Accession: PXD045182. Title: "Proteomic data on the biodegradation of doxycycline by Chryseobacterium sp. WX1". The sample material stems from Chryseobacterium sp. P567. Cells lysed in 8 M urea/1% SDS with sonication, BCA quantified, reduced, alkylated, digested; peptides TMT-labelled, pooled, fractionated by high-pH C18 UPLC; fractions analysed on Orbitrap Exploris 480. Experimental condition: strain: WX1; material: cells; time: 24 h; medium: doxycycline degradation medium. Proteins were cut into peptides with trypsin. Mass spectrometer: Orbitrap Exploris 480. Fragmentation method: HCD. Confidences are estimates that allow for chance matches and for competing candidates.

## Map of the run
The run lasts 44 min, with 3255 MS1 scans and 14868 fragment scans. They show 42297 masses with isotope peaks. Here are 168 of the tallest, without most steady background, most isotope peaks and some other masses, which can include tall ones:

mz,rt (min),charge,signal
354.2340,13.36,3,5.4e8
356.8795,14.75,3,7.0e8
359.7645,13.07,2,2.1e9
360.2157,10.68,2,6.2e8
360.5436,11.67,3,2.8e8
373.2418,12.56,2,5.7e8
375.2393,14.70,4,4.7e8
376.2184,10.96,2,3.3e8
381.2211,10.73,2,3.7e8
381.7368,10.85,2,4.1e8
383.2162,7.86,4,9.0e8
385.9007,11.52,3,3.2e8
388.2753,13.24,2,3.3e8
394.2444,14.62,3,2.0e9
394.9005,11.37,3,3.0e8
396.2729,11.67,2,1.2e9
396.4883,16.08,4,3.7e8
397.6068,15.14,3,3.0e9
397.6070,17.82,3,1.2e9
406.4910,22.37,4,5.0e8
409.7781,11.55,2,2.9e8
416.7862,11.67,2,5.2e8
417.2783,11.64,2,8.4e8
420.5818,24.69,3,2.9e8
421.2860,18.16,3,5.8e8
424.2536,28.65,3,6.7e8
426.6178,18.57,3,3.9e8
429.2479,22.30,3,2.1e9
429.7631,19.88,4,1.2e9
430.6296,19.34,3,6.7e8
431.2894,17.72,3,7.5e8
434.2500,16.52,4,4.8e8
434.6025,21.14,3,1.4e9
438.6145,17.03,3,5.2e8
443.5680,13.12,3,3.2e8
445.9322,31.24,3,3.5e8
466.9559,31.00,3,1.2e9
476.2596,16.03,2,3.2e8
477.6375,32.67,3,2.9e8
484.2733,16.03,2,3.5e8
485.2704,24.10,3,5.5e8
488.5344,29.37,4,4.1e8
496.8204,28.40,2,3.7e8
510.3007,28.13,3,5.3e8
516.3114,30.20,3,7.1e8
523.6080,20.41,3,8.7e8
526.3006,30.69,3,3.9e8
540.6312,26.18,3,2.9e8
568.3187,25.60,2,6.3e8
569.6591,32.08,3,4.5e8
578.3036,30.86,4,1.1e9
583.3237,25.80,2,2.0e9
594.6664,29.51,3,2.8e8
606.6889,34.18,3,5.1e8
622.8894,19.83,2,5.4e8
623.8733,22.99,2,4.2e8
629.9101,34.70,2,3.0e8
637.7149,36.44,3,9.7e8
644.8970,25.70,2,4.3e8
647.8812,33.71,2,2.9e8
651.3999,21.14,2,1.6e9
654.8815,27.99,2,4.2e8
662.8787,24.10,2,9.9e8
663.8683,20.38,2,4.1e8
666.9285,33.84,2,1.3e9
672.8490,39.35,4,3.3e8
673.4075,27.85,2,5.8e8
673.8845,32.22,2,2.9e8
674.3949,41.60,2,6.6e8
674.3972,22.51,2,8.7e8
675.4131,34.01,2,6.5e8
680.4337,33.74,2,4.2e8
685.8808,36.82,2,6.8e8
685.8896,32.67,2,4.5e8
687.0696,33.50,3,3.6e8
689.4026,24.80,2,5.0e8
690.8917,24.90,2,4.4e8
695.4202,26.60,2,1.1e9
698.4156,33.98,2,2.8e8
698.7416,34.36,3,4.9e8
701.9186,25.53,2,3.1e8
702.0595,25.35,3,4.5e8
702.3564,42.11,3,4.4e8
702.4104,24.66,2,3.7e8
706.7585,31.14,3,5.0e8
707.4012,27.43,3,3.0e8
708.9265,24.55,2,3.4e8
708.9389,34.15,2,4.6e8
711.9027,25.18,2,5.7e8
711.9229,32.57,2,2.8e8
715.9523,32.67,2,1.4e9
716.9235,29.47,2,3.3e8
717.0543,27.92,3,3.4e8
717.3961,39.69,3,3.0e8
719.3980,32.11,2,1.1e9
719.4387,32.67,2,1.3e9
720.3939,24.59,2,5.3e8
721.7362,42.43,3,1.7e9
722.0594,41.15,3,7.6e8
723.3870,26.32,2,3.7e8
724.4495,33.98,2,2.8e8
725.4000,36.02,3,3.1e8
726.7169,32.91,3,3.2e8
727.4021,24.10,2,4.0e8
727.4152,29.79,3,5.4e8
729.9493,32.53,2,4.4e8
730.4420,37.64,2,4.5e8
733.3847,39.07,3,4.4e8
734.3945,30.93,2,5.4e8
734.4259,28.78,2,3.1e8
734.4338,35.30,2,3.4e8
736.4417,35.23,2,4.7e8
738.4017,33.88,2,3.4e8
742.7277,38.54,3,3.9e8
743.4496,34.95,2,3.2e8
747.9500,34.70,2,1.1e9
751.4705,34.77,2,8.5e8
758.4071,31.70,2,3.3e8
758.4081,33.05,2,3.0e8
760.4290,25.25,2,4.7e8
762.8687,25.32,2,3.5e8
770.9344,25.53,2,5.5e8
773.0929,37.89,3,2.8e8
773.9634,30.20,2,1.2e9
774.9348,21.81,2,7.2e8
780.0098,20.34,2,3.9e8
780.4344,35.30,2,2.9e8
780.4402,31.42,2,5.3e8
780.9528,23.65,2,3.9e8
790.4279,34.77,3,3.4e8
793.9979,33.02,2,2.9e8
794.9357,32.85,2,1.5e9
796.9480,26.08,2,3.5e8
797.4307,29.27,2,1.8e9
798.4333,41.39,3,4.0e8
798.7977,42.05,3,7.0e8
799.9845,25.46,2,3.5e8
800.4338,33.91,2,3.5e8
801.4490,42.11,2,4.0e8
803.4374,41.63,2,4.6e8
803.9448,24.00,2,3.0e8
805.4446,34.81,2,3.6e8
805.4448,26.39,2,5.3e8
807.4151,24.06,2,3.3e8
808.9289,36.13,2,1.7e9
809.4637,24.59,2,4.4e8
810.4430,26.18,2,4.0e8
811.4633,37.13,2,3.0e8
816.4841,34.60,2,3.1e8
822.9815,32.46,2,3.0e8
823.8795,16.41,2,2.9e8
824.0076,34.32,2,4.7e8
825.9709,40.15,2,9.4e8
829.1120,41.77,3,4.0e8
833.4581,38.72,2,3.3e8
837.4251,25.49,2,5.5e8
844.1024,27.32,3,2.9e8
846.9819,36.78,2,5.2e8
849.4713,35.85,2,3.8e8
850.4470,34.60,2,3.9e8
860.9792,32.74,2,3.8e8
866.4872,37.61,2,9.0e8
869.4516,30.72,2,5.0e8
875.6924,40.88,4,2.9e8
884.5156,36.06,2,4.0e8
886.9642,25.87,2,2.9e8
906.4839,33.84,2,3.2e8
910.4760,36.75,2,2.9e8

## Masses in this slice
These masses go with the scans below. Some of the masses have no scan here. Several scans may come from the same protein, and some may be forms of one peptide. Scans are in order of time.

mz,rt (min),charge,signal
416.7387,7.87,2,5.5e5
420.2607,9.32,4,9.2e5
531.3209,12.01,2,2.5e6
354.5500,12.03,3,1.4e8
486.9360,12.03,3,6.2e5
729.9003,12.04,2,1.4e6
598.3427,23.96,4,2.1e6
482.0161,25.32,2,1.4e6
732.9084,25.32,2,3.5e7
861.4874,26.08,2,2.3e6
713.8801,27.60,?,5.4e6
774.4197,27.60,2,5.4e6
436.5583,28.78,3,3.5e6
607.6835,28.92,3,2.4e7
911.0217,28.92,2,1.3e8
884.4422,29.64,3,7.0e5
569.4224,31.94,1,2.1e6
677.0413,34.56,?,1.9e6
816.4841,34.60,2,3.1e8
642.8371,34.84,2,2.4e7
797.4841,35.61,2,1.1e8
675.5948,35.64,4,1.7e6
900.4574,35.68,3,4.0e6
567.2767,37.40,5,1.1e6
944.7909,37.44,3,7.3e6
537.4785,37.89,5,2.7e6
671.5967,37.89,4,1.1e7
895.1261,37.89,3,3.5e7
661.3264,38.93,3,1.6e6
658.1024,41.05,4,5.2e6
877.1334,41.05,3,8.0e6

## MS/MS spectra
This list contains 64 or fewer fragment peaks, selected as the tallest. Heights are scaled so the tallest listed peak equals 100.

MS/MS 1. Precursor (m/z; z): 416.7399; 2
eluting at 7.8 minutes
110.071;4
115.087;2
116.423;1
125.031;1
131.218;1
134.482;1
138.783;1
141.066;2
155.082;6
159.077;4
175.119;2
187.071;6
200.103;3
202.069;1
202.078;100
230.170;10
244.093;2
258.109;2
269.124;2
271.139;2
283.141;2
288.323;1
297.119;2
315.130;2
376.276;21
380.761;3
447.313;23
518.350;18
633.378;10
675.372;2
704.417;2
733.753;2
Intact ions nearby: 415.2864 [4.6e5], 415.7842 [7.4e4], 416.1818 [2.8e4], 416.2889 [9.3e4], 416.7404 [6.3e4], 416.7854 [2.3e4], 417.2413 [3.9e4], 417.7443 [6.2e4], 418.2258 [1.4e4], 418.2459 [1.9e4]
Peptide matches:
1) GAADAAK[TMT6plex]: 99%
Annotation: 376.28 (y1); 447.31 (y2); 518.35 (y3); 633.38 (y4); 704.42 (y5); 200.10 (b3); 315.13 (b4); 297.12 (b4-H2O); 258.11 (int(AAD)); 230.17 (tag ion)

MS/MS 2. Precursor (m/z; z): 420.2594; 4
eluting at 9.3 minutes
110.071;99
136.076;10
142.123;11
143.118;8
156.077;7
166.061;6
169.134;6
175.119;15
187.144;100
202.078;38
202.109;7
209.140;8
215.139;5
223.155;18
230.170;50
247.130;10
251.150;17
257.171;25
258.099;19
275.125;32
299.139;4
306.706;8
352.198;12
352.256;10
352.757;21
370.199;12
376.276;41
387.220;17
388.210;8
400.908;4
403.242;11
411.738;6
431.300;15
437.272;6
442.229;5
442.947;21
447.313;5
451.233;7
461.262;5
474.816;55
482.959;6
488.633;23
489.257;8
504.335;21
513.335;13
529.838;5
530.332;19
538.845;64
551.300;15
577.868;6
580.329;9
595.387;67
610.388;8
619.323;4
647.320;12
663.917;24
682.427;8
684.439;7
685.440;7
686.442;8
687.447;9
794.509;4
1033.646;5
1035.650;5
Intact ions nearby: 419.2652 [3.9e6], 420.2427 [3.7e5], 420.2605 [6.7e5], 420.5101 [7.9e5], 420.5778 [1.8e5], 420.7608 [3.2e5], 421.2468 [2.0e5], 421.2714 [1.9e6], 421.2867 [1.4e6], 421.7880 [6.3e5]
Peptide matches:
1) TIHHIQSK[TMT6plex]GAK[TMT6plex]: 99%
Annotation: 376.28 (y1); 447.31 (y2); 504.34 (y3); 431.30 (y4++); 474.82 (y5++); 538.85 (y6++); 595.39 (y7++); 663.92 (y8++); 442.95 (y8+++); 488.63 (y9+++); 215.14 (b2); 352.20 (b3); 489.26 (b4); 529.84 (y6-H2O++); 530.33 (y6-NH3++); 187.14 (a2); 461.26 (a4); 223.16 (int(IH-CO)); 247.13 (int(HH-CO)); 251.15 (int(IH)); 275.13 (int(HH)); 388.21 (int(IHH)); 686.44 (int(IQSK[TMT6plex])); 110.07 (imm H); 230.17 (tag ion)

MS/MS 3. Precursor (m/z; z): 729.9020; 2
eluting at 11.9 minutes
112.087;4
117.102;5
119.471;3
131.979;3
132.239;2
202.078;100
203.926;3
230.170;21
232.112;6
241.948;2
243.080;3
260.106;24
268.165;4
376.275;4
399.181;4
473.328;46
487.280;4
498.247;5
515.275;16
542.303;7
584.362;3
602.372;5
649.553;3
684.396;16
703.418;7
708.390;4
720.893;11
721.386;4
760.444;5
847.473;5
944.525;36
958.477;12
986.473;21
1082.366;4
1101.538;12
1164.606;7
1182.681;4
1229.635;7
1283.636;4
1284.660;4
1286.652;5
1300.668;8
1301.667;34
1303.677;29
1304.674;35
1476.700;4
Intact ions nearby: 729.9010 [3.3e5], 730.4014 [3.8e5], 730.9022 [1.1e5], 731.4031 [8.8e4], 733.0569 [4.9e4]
Peptide matches:
1) VC[Carbamidomethyl]VRPSGTEPK[TMT6plex]: 99%
Annotation: 376.28 (y1); 473.33 (y2); 602.37 (y3); 703.42 (y4); 760.44 (y5); 847.47 (y6); 944.53 (y7); 260.11 (b2); 515.28 (b4); 986.47 (b9); 584.36 (y3-H2O); 542.30 (y8-NH3++); 498.25 (b4-NH3); 232.11 (a2); 487.28 (a4); 958.48 (a9); 720.89 (p-H2O++); 721.39 (p-NH3++); 112.09 (imm R-NH3); 230.17 (tag ion)

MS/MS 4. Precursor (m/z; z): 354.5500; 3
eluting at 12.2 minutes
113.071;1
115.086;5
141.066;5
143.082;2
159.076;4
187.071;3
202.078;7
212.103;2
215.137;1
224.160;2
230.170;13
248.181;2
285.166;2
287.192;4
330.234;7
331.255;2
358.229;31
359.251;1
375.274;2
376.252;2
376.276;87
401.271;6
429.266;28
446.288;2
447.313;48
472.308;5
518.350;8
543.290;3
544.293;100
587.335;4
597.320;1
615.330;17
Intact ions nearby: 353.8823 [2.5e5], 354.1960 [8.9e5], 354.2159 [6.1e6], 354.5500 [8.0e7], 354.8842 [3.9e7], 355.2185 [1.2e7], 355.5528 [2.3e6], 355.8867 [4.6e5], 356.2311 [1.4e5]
Against scan 1, the neutral mass is about 229.16 Da heavier. The peaks in common include scan 1's y1, y2 and y3. Moved by the same mass: scan 1's b3 to 429.27, b4 to 544.29.
Peptide matches:
1) [TMT6plex]-GAADAAK[TMT6plex]: 99%
Annotation: 376.28 (y1); 447.31 (y2); 224.16 (y2++); 518.35 (y3); 287.19 (b1); 358.23 (b2); 429.27 (b3); 544.29 (b4); 615.33 (b5); 359.25 (y1-NH3); 597.32 (b5-H2O); 330.23 (a2); 401.27 (a3); 587.34 (a5); 115.09 (int(AA-CO)); 143.08 (int(AA)); 159.08 (int(AD-CO)); 187.07 (int(AD)); 230.17 (tag ion)

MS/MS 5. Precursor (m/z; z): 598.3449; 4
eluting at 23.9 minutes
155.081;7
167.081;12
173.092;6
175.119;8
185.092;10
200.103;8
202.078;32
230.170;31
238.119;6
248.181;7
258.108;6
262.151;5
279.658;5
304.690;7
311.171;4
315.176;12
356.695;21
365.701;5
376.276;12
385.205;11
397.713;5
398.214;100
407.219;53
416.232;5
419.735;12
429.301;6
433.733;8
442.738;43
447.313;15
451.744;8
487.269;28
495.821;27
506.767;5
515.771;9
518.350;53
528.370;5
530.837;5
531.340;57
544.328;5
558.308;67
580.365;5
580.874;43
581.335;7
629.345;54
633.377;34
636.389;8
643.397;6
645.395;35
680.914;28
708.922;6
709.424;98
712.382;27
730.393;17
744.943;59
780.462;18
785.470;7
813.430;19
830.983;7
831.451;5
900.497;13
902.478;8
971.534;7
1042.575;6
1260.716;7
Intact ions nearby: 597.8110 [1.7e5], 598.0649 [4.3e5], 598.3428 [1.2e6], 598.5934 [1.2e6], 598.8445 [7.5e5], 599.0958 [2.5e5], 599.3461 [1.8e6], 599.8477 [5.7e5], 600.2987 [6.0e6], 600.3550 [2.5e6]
Peptide matches:
1) [TMT6plex]-DAAAATTAAGAEVAK[TMT6plex]DAAK[TMT6plex]: 99%
Annotation: 376.28 (y1); 447.31 (y2); 518.35 (y3); 633.38 (y4); 495.82 (y5++); 531.34 (y6++); 580.87 (y7++); 645.40 (y8++); 680.91 (y9++); 709.42 (y10++); 744.94 (y11++); 780.46 (y12++); 830.98 (y13++); 416.23 (b2); 487.27 (b3); 558.31 (b4); 629.35 (b5); 730.39 (b6); 902.48 (b8); 429.30 (y2-H2O); 636.39 (y8-H2O++); 712.38 (b6-H2O); 813.43 (b7-H2O); 155.08 (int(AT-H2O)); 173.09 (int(AT)); 200.10 (int(AAG)); 258.11 (int(GAE)); 528.37 (int(VAK[TMT6plex])); 544.33 (int(AK[TMT6plex]D)); 643.40 (int(VAK[TMT6plex]D)); 230.17 (tag ion)

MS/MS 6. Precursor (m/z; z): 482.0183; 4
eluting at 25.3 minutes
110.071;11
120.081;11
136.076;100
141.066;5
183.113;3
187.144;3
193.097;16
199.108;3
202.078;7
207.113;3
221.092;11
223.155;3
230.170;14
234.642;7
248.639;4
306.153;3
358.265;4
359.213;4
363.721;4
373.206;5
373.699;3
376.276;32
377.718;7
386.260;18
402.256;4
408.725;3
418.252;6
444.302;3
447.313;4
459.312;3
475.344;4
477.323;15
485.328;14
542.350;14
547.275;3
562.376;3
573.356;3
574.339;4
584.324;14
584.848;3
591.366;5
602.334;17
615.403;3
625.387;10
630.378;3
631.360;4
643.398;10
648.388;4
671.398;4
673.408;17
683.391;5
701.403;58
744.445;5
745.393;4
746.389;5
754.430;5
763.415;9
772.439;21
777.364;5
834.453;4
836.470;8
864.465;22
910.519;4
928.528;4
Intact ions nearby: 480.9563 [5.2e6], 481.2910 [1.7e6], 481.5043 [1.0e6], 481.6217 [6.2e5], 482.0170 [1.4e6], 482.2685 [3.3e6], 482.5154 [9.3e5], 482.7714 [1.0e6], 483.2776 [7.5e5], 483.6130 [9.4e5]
Peptide matches:
1) [TMT6plex]-GVVGTEVGYAN[Deamidated]GNTK[TMT6plex]: 80%
2) [TMT6plex]-GVVGTEVGYANGNTK[TMT6plex] picked at isotope +1: 10%
The 1 Da shift has two readings: isotope or deamidation.
Annotation (first sequence): 376.28 (y1); 477.32 (y2); 591.37 (y3); 648.39 (y4); 763.42 (y5); 834.45 (y6); 386.26 (b2); 485.33 (b3); 542.35 (b4); 643.40 (b5); 772.44 (b6); 928.53 (b8); 459.31 (y2-H2O); 573.36 (y3-H2O); 574.34 (y3-NH3); 630.38 (y4-H2O); 631.36 (y4-NH3); 746.39 (y5-NH3); 373.21 (y5-H2O++); 373.70 (y5-NH3++); 408.73 (y6-H2O++); 625.39 (b5-H2O); 754.43 (b6-H2O); 910.52 (b8-H2O); 358.27 (a2); 615.40 (a5); 744.45 (a6); 193.10 (int(GY-CO)); 221.09 (int(GY)); 136.08 (imm Y); 230.17 (tag ion)

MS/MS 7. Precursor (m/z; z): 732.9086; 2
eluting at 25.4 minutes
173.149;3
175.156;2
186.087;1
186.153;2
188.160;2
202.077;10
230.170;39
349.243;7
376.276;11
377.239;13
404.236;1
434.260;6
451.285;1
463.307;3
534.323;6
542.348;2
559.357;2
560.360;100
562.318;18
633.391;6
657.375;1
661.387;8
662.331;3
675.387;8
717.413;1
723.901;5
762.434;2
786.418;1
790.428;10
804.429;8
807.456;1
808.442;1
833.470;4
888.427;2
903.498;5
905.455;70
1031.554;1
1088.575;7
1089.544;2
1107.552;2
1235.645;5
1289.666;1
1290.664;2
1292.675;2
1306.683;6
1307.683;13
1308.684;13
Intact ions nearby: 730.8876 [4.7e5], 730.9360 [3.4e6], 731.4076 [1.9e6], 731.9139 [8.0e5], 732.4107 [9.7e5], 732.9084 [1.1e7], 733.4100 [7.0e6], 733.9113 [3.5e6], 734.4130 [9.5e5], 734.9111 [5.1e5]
Peptide matches:
1) [TMT6plex]-FGQVEDPSK[TMT6plex]: 99%
Annotation: 376.28 (y1); 463.31 (y2); 560.36 (y3); 675.39 (y4); 804.43 (y5); 903.50 (y6); 1031.55 (y7); 1088.58 (y8); 377.24 (b1); 434.26 (b2); 562.32 (b3); 661.39 (b4); 790.43 (b5); 905.46 (b6); 1089.54 (b8); 542.35 (y3-H2O); 657.38 (y4-H2O); 786.42 (y5-H2O); 888.43 (b6-NH3); 349.24 (a1); 534.32 (a3); 633.39 (a4); 762.43 (a5); 723.90 (p-H2O++); 186.09 (int(GQ)); 230.17 (tag ion)

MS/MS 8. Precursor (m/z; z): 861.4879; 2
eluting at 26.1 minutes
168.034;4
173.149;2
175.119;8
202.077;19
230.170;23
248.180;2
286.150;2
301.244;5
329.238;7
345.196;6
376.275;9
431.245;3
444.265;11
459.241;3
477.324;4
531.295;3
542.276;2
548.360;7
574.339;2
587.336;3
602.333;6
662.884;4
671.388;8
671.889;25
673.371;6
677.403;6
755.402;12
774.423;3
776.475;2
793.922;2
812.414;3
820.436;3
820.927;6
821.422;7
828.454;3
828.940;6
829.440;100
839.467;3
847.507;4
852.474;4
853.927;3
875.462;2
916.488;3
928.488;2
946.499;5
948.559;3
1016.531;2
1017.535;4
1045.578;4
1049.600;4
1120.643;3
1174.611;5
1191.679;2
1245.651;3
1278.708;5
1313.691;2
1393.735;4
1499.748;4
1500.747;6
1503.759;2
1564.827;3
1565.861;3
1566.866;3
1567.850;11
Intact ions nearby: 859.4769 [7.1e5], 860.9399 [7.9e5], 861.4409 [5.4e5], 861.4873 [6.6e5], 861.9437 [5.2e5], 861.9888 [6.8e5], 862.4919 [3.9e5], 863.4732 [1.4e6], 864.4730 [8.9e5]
Peptide matches:
1) [TMT6plex]-VDSAATTAVEATK[TMT6plex]: 99%
Annotation: 376.28 (y1); 477.32 (y2); 548.36 (y3); 677.40 (y4); 776.48 (y5); 847.51 (y6); 948.56 (y7); 1049.60 (y8); 1120.64 (y9); 1191.68 (y10); 1278.71 (y11); 1393.74 (y12); 329.24 (b1); 444.27 (b2); 531.30 (b3); 602.33 (b4); 673.37 (b5); 774.42 (b6); 875.46 (b7); 946.50 (b8); 1045.58 (b9); 1174.61 (b10); 1245.65 (b11); 587.34 (y10-H2O++); 928.49 (b8-H2O); 301.24 (a1); 574.34 (a4); 852.47 (p-H2O++); 230.17 (tag ion)

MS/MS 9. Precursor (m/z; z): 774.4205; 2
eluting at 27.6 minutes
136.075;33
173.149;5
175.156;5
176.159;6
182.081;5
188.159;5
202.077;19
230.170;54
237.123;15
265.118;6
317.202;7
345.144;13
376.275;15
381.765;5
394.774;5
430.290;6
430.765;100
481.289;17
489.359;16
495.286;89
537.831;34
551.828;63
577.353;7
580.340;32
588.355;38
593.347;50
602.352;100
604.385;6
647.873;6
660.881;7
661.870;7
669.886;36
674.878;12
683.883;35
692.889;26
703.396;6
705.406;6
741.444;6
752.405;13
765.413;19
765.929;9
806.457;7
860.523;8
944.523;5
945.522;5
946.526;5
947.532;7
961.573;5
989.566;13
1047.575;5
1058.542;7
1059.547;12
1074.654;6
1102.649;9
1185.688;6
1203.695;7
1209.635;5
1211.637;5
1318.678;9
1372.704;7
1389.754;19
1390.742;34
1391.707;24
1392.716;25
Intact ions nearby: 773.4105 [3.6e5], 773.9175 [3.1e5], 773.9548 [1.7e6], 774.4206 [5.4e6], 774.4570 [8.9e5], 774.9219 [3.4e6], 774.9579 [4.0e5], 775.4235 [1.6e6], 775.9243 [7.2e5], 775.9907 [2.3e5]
Peptide matches:
1) [TMT6plex]-GTK[TMT6plex]DELTYY: 95%
Annotation: 182.08 (y1); 345.14 (y2); 860.52 (b4); 430.77 (b4++); 989.57 (b5); 495.29 (b5++); 1102.65 (b6); 551.83 (b6++); 1203.70 (b7); 602.35 (b7++); 683.88 (b8++); 1185.69 (b7-H2O); 593.35 (b7-H2O++); 674.88 (b8-H2O++); 961.57 (a5); 1074.65 (a6); 765.41 (p-H2O++); 237.12 (int(TY-CO)); 265.12 (int(TY)); 136.08 (imm Y); 230.17 (tag ion)

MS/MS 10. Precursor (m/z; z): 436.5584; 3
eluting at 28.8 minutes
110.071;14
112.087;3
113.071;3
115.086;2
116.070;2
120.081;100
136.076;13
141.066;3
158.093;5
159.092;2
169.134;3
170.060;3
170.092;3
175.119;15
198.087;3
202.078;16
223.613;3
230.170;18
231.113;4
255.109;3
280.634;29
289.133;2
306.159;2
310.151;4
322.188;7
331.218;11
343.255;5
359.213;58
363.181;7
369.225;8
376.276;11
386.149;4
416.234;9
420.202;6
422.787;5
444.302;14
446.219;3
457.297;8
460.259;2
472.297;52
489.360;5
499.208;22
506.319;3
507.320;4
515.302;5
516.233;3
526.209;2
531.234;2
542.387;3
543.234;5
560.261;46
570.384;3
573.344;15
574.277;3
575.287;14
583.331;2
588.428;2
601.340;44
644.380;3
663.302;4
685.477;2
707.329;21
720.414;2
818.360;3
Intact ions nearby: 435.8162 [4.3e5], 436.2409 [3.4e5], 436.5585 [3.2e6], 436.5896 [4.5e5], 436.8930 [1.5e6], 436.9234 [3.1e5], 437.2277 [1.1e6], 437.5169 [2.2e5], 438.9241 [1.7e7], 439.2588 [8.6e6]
Peptide matches:
1) [TMT6plex]-ELEFGT[Dehydrated]GGMR: 90%
Annotation: 175.12 (y1); 306.16 (y2); 363.18 (y3); 420.20 (y4); 560.26 (y6); 280.63 (y6++); 707.33 (y7); 359.21 (b1); 472.30 (b2); 601.34 (b3); 158.09 (y1-NH3); 289.13 (y2-NH3); 543.23 (y6-NH3); 818.36 (y8-H2O); 583.33 (b3-H2O); 331.22 (a1); 444.30 (a2); 573.34 (a3); 113.07 (int(GT[Dehydrated]-CO)); 141.07 (int(GT[Dehydrated])); 198.09 (int(GT[Dehydrated]G)); 255.11 (int(GT[Dehydrated]GG)); 112.09 (imm R-NH3); 120.08 (imm F); 230.17 (tag ion)

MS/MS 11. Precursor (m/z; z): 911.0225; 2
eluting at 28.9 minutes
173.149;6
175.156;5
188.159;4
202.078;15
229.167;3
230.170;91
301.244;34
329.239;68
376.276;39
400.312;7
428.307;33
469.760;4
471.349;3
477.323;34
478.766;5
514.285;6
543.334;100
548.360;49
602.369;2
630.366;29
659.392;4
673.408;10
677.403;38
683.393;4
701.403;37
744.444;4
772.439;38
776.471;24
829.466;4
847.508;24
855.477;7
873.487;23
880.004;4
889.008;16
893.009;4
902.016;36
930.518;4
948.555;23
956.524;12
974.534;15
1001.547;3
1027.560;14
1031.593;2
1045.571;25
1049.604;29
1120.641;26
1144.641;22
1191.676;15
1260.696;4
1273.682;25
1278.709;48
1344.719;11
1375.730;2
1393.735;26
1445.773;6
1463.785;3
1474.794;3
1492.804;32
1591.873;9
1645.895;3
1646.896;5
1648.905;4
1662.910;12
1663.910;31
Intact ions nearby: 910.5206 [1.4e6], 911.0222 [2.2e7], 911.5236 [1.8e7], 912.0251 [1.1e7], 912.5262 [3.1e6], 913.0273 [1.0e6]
Against scan 8, the neutral mass is about 99.07 Da heavier. The peaks in common include that scan's y5, y6, y7, y8, y9, y10, y11 and y12. Shifted by that mass: that scan's b2 to 543.33 (b3 here), b3 to 630.37 (b4 here), b4 to 701.40 (b5 here), b5 to 772.44 (b6 here), b6 to 873.49 (b7 here).
Peptide matches:
1) [TMT6plex]-VVDSAATTAVEATK[TMT6plex]: 99%
Annotation: 376.28 (y1); 477.32 (y2); 548.36 (y3); 677.40 (y4); 776.47 (y5); 847.51 (y6); 948.56 (y7); 1049.60 (y8); 1120.64 (y9); 1191.68 (y10); 1278.71 (y11); 1393.74 (y12); 1492.80 (y13); 329.24 (b1); 428.31 (b2); 543.33 (b3); 630.37 (b4); 701.40 (b5); 772.44 (b6); 873.49 (b7); 974.53 (b8); 1045.57 (b9); 1144.64 (b10); 1273.68 (b11); 1344.72 (b12); 1445.77 (b13); 659.39 (y4-H2O); 1031.59 (y8-H2O); 1260.70 (y11-H2O); 1375.73 (y12-H2O); 1474.79 (y13-H2O); 683.39 (b5-H2O); 855.48 (b7-H2O); 956.52 (b8-H2O); 1027.56 (b9-H2O); 301.24 (a1); 400.31 (a2); 602.37 (a4); 673.41 (a5); 744.44 (a6); 902.02 (p-H2O++); 230.17 (tag ion)

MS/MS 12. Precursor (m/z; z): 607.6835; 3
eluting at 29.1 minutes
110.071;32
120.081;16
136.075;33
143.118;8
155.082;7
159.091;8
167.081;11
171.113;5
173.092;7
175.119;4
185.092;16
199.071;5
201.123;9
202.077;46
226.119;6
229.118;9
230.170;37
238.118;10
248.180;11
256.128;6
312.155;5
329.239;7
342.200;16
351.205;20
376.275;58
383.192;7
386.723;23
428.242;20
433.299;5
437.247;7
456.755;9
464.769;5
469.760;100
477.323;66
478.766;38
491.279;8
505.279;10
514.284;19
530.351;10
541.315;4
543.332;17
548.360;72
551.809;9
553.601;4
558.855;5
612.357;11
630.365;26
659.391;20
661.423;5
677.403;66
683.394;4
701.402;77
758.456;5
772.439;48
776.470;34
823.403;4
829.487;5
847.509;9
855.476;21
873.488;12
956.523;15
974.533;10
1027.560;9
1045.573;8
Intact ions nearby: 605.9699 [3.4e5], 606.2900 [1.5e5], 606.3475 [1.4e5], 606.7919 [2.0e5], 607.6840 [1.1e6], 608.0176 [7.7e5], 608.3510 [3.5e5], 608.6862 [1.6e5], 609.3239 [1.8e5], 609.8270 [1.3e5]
The same neutral mass as scan 11, at another charge and at about the same time. Recurring here: scan 11's b8, b9, y1, y2, y3, y4, y5 and y6.
Peptide matches:
1) [TMT6plex]-VVDSAATTAVEATK[TMT6plex]: 99%
Annotation: 376.28 (y1); 477.32 (y2); 548.36 (y3); 677.40 (y4); 776.47 (y5); 847.51 (y6); 329.24 (b1); 543.33 (b3); 630.37 (b4); 701.40 (b5); 772.44 (b6); 873.49 (b7); 974.53 (b8); 1045.57 (b9); 530.35 (y3-H2O); 659.39 (y4-H2O); 758.46 (y5-H2O); 612.36 (b4-H2O); 683.39 (b5-H2O); 855.48 (b7-H2O); 956.52 (b8-H2O); 1027.56 (b9-H2O); 143.12 (int(AV-CO)); 155.08 (int(AT-H2O)); 171.11 (int(AV)); 173.09 (int(AT)); 201.12 (int(VE-CO)); 229.12 (int(VE)); 230.17 (tag ion)

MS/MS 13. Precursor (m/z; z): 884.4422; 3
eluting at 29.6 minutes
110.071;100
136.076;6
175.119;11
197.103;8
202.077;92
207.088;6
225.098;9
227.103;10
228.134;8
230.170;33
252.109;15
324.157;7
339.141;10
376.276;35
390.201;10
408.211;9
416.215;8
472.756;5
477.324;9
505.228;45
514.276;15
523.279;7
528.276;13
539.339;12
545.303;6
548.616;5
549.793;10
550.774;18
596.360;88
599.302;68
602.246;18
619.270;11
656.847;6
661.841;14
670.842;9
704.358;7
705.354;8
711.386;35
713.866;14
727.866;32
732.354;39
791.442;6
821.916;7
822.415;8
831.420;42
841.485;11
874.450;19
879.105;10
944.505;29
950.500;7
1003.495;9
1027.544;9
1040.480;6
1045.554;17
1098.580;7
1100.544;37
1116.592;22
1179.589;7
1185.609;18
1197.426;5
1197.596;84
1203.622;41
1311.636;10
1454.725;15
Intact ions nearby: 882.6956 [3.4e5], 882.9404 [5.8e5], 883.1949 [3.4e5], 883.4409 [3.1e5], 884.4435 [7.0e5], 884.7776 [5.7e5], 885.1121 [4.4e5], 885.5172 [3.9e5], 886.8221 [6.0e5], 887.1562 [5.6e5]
Peptide matches:
1) [TMT6plex]-C[Carbamidomethyl]N[Deamidated]GGIVLTASHNPPEYN[Deamidated]GYK[TMT6plex]: 99%
Annotation: 376.28 (y1); 539.34 (y2); 596.36 (y3); 711.39 (y4); 874.45 (y5); 1003.50 (y6); 1100.54 (y7); 550.77 (y7++); 1197.60 (y8); 599.30 (y8++); 1311.64 (y9); 390.20 (b1); 505.23 (b2); 619.27 (b4); 732.35 (b5); 831.42 (b6); 944.51 (b7); 1045.55 (b8); 1116.59 (b9); 1203.62 (b10); 670.84 (b11++); 1454.73 (b12); 727.87 (b12++); 1179.59 (y8-H2O); 602.25 (b4-NH3); 1027.54 (b8-H2O); 1098.58 (b9-H2O); 1185.61 (b10-H2O); 661.84 (b11-H2O++); 704.36 (a5); 197.10 (int(SH-CO)); 207.09 (int(SH-H2O)); 225.10 (int(SH)); 227.10 (int(PE)); 228.13 (int(GGI)); 252.11 (int(HN)); 324.16 (int(PPE)); 339.14 (int(SHN)); 110.07 (imm H); 136.08 (imm Y); 230.17 (tag ion)

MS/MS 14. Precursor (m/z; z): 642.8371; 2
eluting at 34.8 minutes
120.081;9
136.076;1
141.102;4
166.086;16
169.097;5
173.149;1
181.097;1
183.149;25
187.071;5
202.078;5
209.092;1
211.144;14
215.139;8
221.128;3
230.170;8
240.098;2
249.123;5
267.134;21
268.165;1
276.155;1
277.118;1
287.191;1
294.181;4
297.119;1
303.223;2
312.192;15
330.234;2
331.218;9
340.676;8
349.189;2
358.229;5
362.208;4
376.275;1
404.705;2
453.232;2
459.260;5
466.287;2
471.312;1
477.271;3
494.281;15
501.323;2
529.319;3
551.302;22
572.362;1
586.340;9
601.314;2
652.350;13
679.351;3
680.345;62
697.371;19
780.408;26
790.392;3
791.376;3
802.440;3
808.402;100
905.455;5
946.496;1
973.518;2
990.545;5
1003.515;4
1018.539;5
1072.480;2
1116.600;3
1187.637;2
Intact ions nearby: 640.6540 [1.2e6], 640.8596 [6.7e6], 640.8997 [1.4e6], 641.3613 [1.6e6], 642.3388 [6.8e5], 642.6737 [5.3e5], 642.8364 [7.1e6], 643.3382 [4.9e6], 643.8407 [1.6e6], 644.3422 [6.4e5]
Peptide matches:
1) [TMT6plex]-TYGEQPLTF: 99%
Annotation: 166.09 (y1); 267.13 (y2); 477.27 (y4); 331.22 (b1); 494.28 (b2); 551.30 (b3); 680.35 (b4); 808.40 (b5); 905.46 (b6); 1018.54 (b7); 249.12 (y2-H2O); 362.21 (y3-H2O); 459.26 (y4-H2O); 790.39 (b5-H2O); 791.38 (b5-NH3); 303.22 (a1); 466.29 (a2); 652.35 (a4); 780.41 (a5); 990.55 (a7); 183.15 (int(PL-CO)); 187.07 (int(GE)); 211.14 (int(PL)); 215.14 (int(LT)); 294.18 (int(PLT-H2O)); 312.19 (int(PLT)); 120.08 (imm F); 136.08 (imm Y); 230.17 (tag ion)

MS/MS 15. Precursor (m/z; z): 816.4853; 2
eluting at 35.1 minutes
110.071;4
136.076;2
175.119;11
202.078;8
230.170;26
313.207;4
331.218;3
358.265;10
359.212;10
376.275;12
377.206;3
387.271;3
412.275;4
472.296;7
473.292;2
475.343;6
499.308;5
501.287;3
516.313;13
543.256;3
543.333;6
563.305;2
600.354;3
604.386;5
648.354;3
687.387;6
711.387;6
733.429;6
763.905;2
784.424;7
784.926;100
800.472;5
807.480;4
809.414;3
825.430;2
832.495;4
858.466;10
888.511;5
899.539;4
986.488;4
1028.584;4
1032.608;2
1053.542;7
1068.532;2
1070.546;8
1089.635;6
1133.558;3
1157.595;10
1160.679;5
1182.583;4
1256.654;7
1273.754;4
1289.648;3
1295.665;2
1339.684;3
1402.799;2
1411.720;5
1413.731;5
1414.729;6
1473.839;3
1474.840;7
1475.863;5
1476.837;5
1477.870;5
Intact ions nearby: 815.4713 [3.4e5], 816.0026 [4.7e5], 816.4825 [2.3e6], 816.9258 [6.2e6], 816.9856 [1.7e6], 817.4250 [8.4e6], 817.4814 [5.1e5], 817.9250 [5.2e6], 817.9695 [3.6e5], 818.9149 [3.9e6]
Peptide matches:
1) [TMT6plex]-ELAGSLVEEVK[TMT6plex]: 99%
Annotation: 376.28 (y1); 475.34 (y2); 604.39 (y3); 733.43 (y4); 832.50 (y5); 473.29 (y6++); 1032.61 (y7); 1089.64 (y8); 1160.68 (y9); 1273.75 (y10); 359.21 (b1); 472.30 (b2); 543.33 (b3); 600.35 (b4); 687.39 (b5); 800.47 (b6); 899.54 (b7); 1028.58 (b8); 358.27 (y1-H2O); 331.22 (a1); 807.48 (p-H2O++); 230.17 (tag ion)

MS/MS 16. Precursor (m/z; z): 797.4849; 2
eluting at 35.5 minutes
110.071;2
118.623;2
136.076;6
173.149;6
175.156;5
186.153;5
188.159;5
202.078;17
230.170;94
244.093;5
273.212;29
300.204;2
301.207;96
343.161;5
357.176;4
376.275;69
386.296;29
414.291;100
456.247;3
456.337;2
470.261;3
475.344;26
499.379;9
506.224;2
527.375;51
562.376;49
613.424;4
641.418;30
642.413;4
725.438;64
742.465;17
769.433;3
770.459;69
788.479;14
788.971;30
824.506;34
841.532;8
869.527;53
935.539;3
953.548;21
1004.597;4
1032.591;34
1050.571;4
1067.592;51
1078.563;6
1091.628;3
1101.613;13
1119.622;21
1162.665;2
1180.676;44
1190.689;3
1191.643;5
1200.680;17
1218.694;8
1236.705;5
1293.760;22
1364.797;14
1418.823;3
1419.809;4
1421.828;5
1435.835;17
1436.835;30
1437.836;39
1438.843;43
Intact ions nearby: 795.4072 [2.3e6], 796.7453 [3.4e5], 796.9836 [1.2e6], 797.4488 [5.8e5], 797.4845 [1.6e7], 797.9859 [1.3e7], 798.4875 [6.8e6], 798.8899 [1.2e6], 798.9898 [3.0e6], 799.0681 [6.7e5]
Peptide matches:
1) [TMT6plex]-AIINEVYSVK[TMT6plex]: 99%
Annotation: 376.28 (y1); 475.34 (y2); 562.38 (y3); 725.44 (y4); 824.51 (y5); 953.55 (y6); 1067.59 (y7); 1180.68 (y8); 1293.76 (y9); 301.21 (b1); 414.29 (b2); 527.38 (b3); 641.42 (b4); 770.46 (b5); 869.53 (b6); 1032.59 (b7); 1119.62 (b8); 1218.69 (b9); 935.54 (y6-H2O); 1050.57 (y7-NH3); 1162.67 (y8-H2O); 1101.61 (b8-H2O); 1200.68 (b9-H2O); 273.21 (a1); 386.30 (a2); 499.38 (a3); 613.42 (a4); 742.47 (a5); 841.53 (a6); 1004.60 (a7); 1091.63 (a8); 1190.69 (a9); 788.48 (p-H2O++); 788.97 (p-NH3++); 244.09 (int(NE)); 343.16 (int(NEV)); 357.18 (int(INE)); 456.25 (int(INEV)); 470.26 (int(IINE)); 506.22 (int(NEVY)); 136.08 (imm Y); 230.17 (tag ion)

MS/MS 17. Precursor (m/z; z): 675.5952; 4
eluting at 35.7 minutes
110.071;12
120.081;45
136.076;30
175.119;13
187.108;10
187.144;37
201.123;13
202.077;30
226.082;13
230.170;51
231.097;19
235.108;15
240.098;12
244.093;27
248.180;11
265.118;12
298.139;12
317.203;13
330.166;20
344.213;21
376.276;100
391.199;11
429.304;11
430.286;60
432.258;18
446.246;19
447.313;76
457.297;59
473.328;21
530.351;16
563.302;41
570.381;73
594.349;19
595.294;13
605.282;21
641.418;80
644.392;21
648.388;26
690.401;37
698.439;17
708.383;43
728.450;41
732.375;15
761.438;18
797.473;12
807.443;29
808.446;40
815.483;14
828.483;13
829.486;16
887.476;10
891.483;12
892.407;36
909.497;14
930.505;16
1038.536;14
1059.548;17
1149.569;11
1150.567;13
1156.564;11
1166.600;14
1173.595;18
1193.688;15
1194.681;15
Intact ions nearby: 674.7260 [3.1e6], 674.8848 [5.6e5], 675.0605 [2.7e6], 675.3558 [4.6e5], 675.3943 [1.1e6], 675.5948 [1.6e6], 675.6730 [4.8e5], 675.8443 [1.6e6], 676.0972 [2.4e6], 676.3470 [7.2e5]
Peptide matches:
1) [TMT6plex]-NILASSNEDVTIDFNENM[Oxidation]AK[TMT6plex]: 99%
Annotation: 376.28 (y1); 447.31 (y2); 594.35 (y3); 344.21 (b1); 457.30 (b2); 570.38 (b3); 641.42 (b4); 728.45 (b5); 815.48 (b6); 1173.60 (b9); 430.29 (y2-NH3); 530.35 (y3-CH4SO); 644.39 (y4-CH4SO); 887.48 (y6-CH4SO); 1149.57 (y8-CH4SO); 797.47 (b6-H2O); 1156.56 (b9-NH3); 429.30 (a2); 201.12 (int(VT)); 226.08 (int(NE-H2O)); 244.09 (int(NE)); 330.17 (int(TID)); 120.08 (imm F); 230.17 (tag ion); 1150.57 (y8-CH4SO isotope)

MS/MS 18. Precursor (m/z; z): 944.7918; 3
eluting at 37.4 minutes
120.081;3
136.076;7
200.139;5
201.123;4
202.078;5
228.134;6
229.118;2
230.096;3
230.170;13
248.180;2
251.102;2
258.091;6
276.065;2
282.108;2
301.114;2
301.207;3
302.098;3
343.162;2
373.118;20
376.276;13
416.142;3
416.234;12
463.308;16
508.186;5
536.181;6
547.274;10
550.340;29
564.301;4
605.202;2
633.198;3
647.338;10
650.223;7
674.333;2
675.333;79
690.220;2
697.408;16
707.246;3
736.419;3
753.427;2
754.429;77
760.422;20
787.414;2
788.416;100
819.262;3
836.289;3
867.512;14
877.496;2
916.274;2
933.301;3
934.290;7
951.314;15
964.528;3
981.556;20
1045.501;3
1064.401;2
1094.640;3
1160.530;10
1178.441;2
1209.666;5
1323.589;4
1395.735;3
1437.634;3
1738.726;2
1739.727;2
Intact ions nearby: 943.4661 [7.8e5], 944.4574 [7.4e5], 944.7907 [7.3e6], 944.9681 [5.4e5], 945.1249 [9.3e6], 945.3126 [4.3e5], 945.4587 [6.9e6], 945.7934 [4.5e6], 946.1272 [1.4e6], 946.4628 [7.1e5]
Peptide matches:
1) [TMT6plex]-ADMQIPC[Carbamidomethyl]DYNGEDINIGFSSK[TMT6plex]: 99%
Annotation: 376.28 (y1); 463.31 (y2); 550.34 (y3); 697.41 (y4); 754.43 (y5); 867.51 (y6); 981.56 (y7); 1094.64 (y8); 1209.67 (y9); 1395.74 (y11); 301.21 (b1); 416.23 (b2); 547.27 (b3); 675.33 (b4); 788.42 (b5); 1045.50 (b7); 1160.53 (b8); 1323.59 (b9); 1437.63 (b10); 1738.73 (b13); 736.42 (y5-H2O); 964.53 (y7-NH3); 647.34 (a4); 760.42 (a5); 200.14 (int(IN-CO)); 201.12 (int(DI-CO)); 228.13 (int(IN)); 229.12 (int(DI)); 230.10 (int(PC[Carbamidomethyl]-CO)); 258.09 (int(PC[Carbamidomethyl])); 276.07 (int(C[Carbamidomethyl]D)); 301.11 (int(NGE)); 302.10 (int(GED)); 343.16 (int(DIN)); 373.12 (int(PC[Carbamidomethyl]D)); 416.14 (int(NGED)); 536.18 (int(PC[Carbamidomethyl]DY)); 650.22 (int(PC[Carbamidomethyl]DYN)); 707.25 (int(PC[Carbamidomethyl]DYNG)); 120.08 (imm F); 136.08 (imm Y); 230.17 (tag ion); 1739.73 (b13 isotope)

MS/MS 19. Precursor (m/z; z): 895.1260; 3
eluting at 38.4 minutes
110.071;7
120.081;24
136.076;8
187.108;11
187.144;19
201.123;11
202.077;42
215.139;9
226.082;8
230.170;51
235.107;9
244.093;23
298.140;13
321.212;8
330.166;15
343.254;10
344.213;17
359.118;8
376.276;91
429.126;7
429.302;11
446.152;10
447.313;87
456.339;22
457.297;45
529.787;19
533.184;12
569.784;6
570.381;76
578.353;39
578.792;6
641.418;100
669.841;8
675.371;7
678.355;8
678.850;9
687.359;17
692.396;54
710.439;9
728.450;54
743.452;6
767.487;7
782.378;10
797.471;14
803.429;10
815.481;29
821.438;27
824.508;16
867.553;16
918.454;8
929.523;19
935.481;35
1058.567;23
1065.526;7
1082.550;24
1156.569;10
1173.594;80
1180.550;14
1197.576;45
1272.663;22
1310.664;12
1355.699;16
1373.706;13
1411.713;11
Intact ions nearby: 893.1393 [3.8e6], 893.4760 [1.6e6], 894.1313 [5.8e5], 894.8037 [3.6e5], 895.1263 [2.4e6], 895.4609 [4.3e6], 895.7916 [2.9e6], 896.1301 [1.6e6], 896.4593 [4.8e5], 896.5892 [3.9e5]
Compared with scan 17, the neutral mass is about 16.00 Da lighter. The peaks in common include scan 17's b2, b3, b4, b5, b6, b9, y1 and y2. Moved by the same mass: that scan's y3 to 578.35.
Peptide matches:
1) [TMT6plex]-NILASSNEDVTIDFNENMAK[TMT6plex]: 99%
Annotation: 376.28 (y1); 447.31 (y2); 578.35 (y3); 692.40 (y4); 821.44 (y5); 935.48 (y6); 1082.55 (y7); 1197.58 (y8); 1310.66 (y9); 1411.71 (y10); 344.21 (b1); 457.30 (b2); 570.38 (b3); 641.42 (b4); 728.45 (b5); 815.48 (b6); 929.52 (b7); 1058.57 (b8); 1173.59 (b9); 1272.66 (b10); 1373.71 (b11); 675.37 (y4-NH3); 803.43 (y5-H2O); 918.45 (y6-NH3); 1065.53 (y7-NH3); 1180.55 (y8-NH3); 710.44 (b5-H2O); 797.47 (b6-H2O); 1156.57 (b9-NH3); 1355.70 (b11-H2O); 429.30 (a2); 187.14 (int(TI-CO)); 201.12 (int(VT)); 215.14 (int(TI)); 226.08 (int(NE-H2O)); 244.09 (int(NE)); 330.17 (int(TID)); 359.12 (int(NED)); 446.15 (int(SNED)); 120.08 (imm F); 230.17 (tag ion)

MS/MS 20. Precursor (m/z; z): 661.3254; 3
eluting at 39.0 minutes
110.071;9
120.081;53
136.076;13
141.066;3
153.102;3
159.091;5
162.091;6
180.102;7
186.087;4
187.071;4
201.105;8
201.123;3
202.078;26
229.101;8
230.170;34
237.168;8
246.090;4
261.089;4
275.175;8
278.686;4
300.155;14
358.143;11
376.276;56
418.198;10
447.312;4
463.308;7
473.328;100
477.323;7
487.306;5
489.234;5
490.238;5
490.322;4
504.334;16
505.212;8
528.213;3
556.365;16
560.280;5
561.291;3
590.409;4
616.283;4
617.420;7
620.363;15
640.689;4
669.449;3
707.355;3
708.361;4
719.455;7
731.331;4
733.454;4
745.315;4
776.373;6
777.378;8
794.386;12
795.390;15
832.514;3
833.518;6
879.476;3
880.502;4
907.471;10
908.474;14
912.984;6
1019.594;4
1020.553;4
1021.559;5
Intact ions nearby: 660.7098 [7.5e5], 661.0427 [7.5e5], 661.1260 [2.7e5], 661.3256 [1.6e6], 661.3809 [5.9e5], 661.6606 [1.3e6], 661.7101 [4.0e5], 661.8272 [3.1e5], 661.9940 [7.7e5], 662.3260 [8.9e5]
Peptide matches:
1) ADLMNAEPMEFIM[Oxidation]PK[TMT6plex]: 99%
Annotation: 376.28 (y1); 473.33 (y2); 237.17 (y2++); 620.36 (y3); 733.45 (y4); 187.07 (b2); 300.16 (b3); 745.32 (b7); 556.37 (y3-CH4SO); 669.45 (y4-CH4SO); 528.21 (b5-NH3); 186.09 (int(NA)); 201.11 (int(PM-CO)); 229.10 (int(PM)); 246.09 (int(MN)); 261.09 (int(ME)); 358.14 (int(EPM)); 505.21 (int(PMEF)); 120.08 (imm F); 230.17 (tag ion)

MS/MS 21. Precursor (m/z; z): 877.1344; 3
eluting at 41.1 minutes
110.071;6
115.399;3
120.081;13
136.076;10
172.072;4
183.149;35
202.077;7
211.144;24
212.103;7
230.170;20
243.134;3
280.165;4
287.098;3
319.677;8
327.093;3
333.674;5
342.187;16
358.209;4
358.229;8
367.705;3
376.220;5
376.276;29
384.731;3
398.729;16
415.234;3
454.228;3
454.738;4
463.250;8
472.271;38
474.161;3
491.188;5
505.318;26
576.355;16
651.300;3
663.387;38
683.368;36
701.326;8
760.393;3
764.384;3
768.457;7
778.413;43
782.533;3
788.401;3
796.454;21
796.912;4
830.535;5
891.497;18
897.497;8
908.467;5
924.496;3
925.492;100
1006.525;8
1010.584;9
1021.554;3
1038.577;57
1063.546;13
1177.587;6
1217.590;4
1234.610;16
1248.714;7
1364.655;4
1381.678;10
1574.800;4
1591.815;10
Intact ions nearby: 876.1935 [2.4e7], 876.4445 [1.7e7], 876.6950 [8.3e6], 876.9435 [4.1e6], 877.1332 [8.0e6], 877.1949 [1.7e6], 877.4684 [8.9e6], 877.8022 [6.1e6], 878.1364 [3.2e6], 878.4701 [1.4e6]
Peptide matches:
1) [TMT6plex]-QNPNIEIPIFGNGDIDSAEK[TMT6plex]: 99%
Annotation: 376.28 (y1); 505.32 (y2); 576.36 (y3); 663.39 (y4); 778.41 (y5); 891.50 (y6); 1006.53 (y7); 1063.55 (y8); 1177.59 (y9); 1234.61 (y10); 1381.68 (y11); 1591.82 (y13); 358.23 (b1); 472.27 (b2); 683.37 (b4); 796.45 (b5); 925.49 (b6); 1038.58 (b7); 1248.71 (b9); 280.17 (y3-NH3++); 1217.59 (y10-NH3); 1364.66 (y11-NH3); 1574.80 (y13-NH3); 908.47 (b6-NH3); 1021.55 (b7-NH3); 768.46 (a5); 897.50 (a6); 1010.58 (a7); 172.07 (int(GN)); 183.15 (int(IP-CO)); 211.14 (int(IP)); 212.10 (int(NP)); 243.13 (int(IE)); 287.10 (int(NGD)); 358.21 (int(PIF)); 415.23 (int(PIFG)); 454.23 (int(PNIE)); 120.08 (imm F); 230.17 (tag ion)

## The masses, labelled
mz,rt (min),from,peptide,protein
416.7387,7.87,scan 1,GAADAAK[TMT6plex],Uncharacterized protein (A0A411DNT3)
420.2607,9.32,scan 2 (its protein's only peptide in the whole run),TIHHIQSK[TMT6plex]GAK[TMT6plex],rpe (rests on one peptide)
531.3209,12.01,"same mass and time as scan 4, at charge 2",[TMT6plex]-GAADAAK[TMT6plex],Uncharacterized protein (A0A411DNT3)
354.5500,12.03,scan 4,[TMT6plex]-GAADAAK[TMT6plex],Uncharacterized protein (A0A411DNT3)
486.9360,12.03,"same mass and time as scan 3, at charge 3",VC[Carbamidomethyl]VRPSGTEPK[TMT6plex],Phosphoglucomutase (A0A0N0IVM6)
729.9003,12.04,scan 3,VC[Carbamidomethyl]VRPSGTEPK[TMT6plex],Phosphoglucomutase (A0A0N0IVM6)
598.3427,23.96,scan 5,[TMT6plex]-DAAAATTAAGAEVAK[TMT6plex]DAAK[TMT6plex],Uncharacterized protein (A0A411DNT3)
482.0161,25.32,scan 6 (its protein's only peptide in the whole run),[TMT6plex]-GVVGTEVGYAN[Deamidated]GNTK[TMT6plex] (uncertain),msrB (rests on one peptide)
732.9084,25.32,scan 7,[TMT6plex]-FGQVEDPSK[TMT6plex],DUF72 domain-containing protein (A0AAD1DVR9)
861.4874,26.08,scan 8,[TMT6plex]-VDSAATTAVEATK[TMT6plex],Uncharacterized protein (A0A411DNT3)
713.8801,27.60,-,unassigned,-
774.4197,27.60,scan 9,[TMT6plex]-GTK[TMT6plex]DELTYY,DUF72 domain-containing protein (A0AAD1DVR9)
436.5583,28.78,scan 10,[TMT6plex]-ELEFGT[Dehydrated]GGMR,Phosphoglucomutase (A0A0N0IVM6)
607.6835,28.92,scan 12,[TMT6plex]-VVDSAATTAVEATK[TMT6plex],Uncharacterized protein (A0A411DNT3)
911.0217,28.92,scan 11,[TMT6plex]-VVDSAATTAVEATK[TMT6plex],Uncharacterized protein (A0A411DNT3)
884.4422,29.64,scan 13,[TMT6plex]-C[Carbamidomethyl]N[Deamidated]GGIVLTASHNPPEYN[Deamidated]GYK[TMT6plex],Phosphoglucomutase (A0A0N0IVM6)
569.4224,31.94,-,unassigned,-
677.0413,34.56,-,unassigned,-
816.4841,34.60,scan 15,[TMT6plex]-ELAGSLVEEVK[TMT6plex],Phosphoglucomutase (A0A0N0IVM6)
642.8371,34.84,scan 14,[TMT6plex]-TYGEQPLTF,dnaN
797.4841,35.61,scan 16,[TMT6plex]-AIINEVYSVK[TMT6plex],Phosphoglucomutase (A0A0N0IVM6)
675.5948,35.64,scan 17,[TMT6plex]-NILASSNEDVTIDFNENM[Oxidation]AK[TMT6plex],a variant or close relative of dnaN
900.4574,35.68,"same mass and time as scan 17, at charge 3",[TMT6plex]-NILASSNEDVTIDFNENM[Oxidation]AK[TMT6plex],a variant or close relative of dnaN
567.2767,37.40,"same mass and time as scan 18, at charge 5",[TMT6plex]-ADMQIPC[Carbamidomethyl]DYNGEDINIGFSSK[TMT6plex],dnaN
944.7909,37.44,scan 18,[TMT6plex]-ADMQIPC[Carbamidomethyl]DYNGEDINIGFSSK[TMT6plex],dnaN
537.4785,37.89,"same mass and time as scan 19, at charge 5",[TMT6plex]-NILASSNEDVTIDFNENMAK[TMT6plex],a variant or close relative of dnaN
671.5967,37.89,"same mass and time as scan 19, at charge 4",[TMT6plex]-NILASSNEDVTIDFNENMAK[TMT6plex],a variant or close relative of dnaN
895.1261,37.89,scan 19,[TMT6plex]-NILASSNEDVTIDFNENMAK[TMT6plex],a variant or close relative of dnaN
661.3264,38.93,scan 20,ADLMNAEPMEFIM[Oxidation]PK[TMT6plex],dnaN
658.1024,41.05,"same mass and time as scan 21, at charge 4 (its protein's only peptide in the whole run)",[TMT6plex]-QNPNIEIPIFGNGDIDSAEK[TMT6plex],dusB (rests on one peptide)
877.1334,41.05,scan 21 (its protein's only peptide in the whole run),[TMT6plex]-QNPNIEIPIFGNGDIDSAEK[TMT6plex],dusB (rests on one peptide)

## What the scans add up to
- Scans 1, 4, 5, 8, 11 and 12: 4 peptides of Uncharacterized protein (EU348_12455, A0A411DNT3, Chryseobacterium indologenes). These scans cover residues 51-90 of its 109 residues.
- Scans 3, 10, 13, 15 and 16: 5 peptides of Phosphoglucomutase (AOB46_12755, A0A0N0IVM6, Chryseobacterium indologenes). These scans cover residues 41-50, 136-155, 171-180, 476-486 and 523-533 of its 571 residues.
- Scans 7 and 9: 2 peptides of DUF72 domain-containing protein (EG352_10510, A0AAD1DVR9, Chryseobacterium indologenes). These scans cover residues 3-11 and 56-64 of its 296 residues.
- Scans 14, 17, 18, 19 and 20: 4 peptides of Beta sliding clamp (dnaN, A0A1Z3W2L5, Chryseobacterium indologenes) or of its close relatives.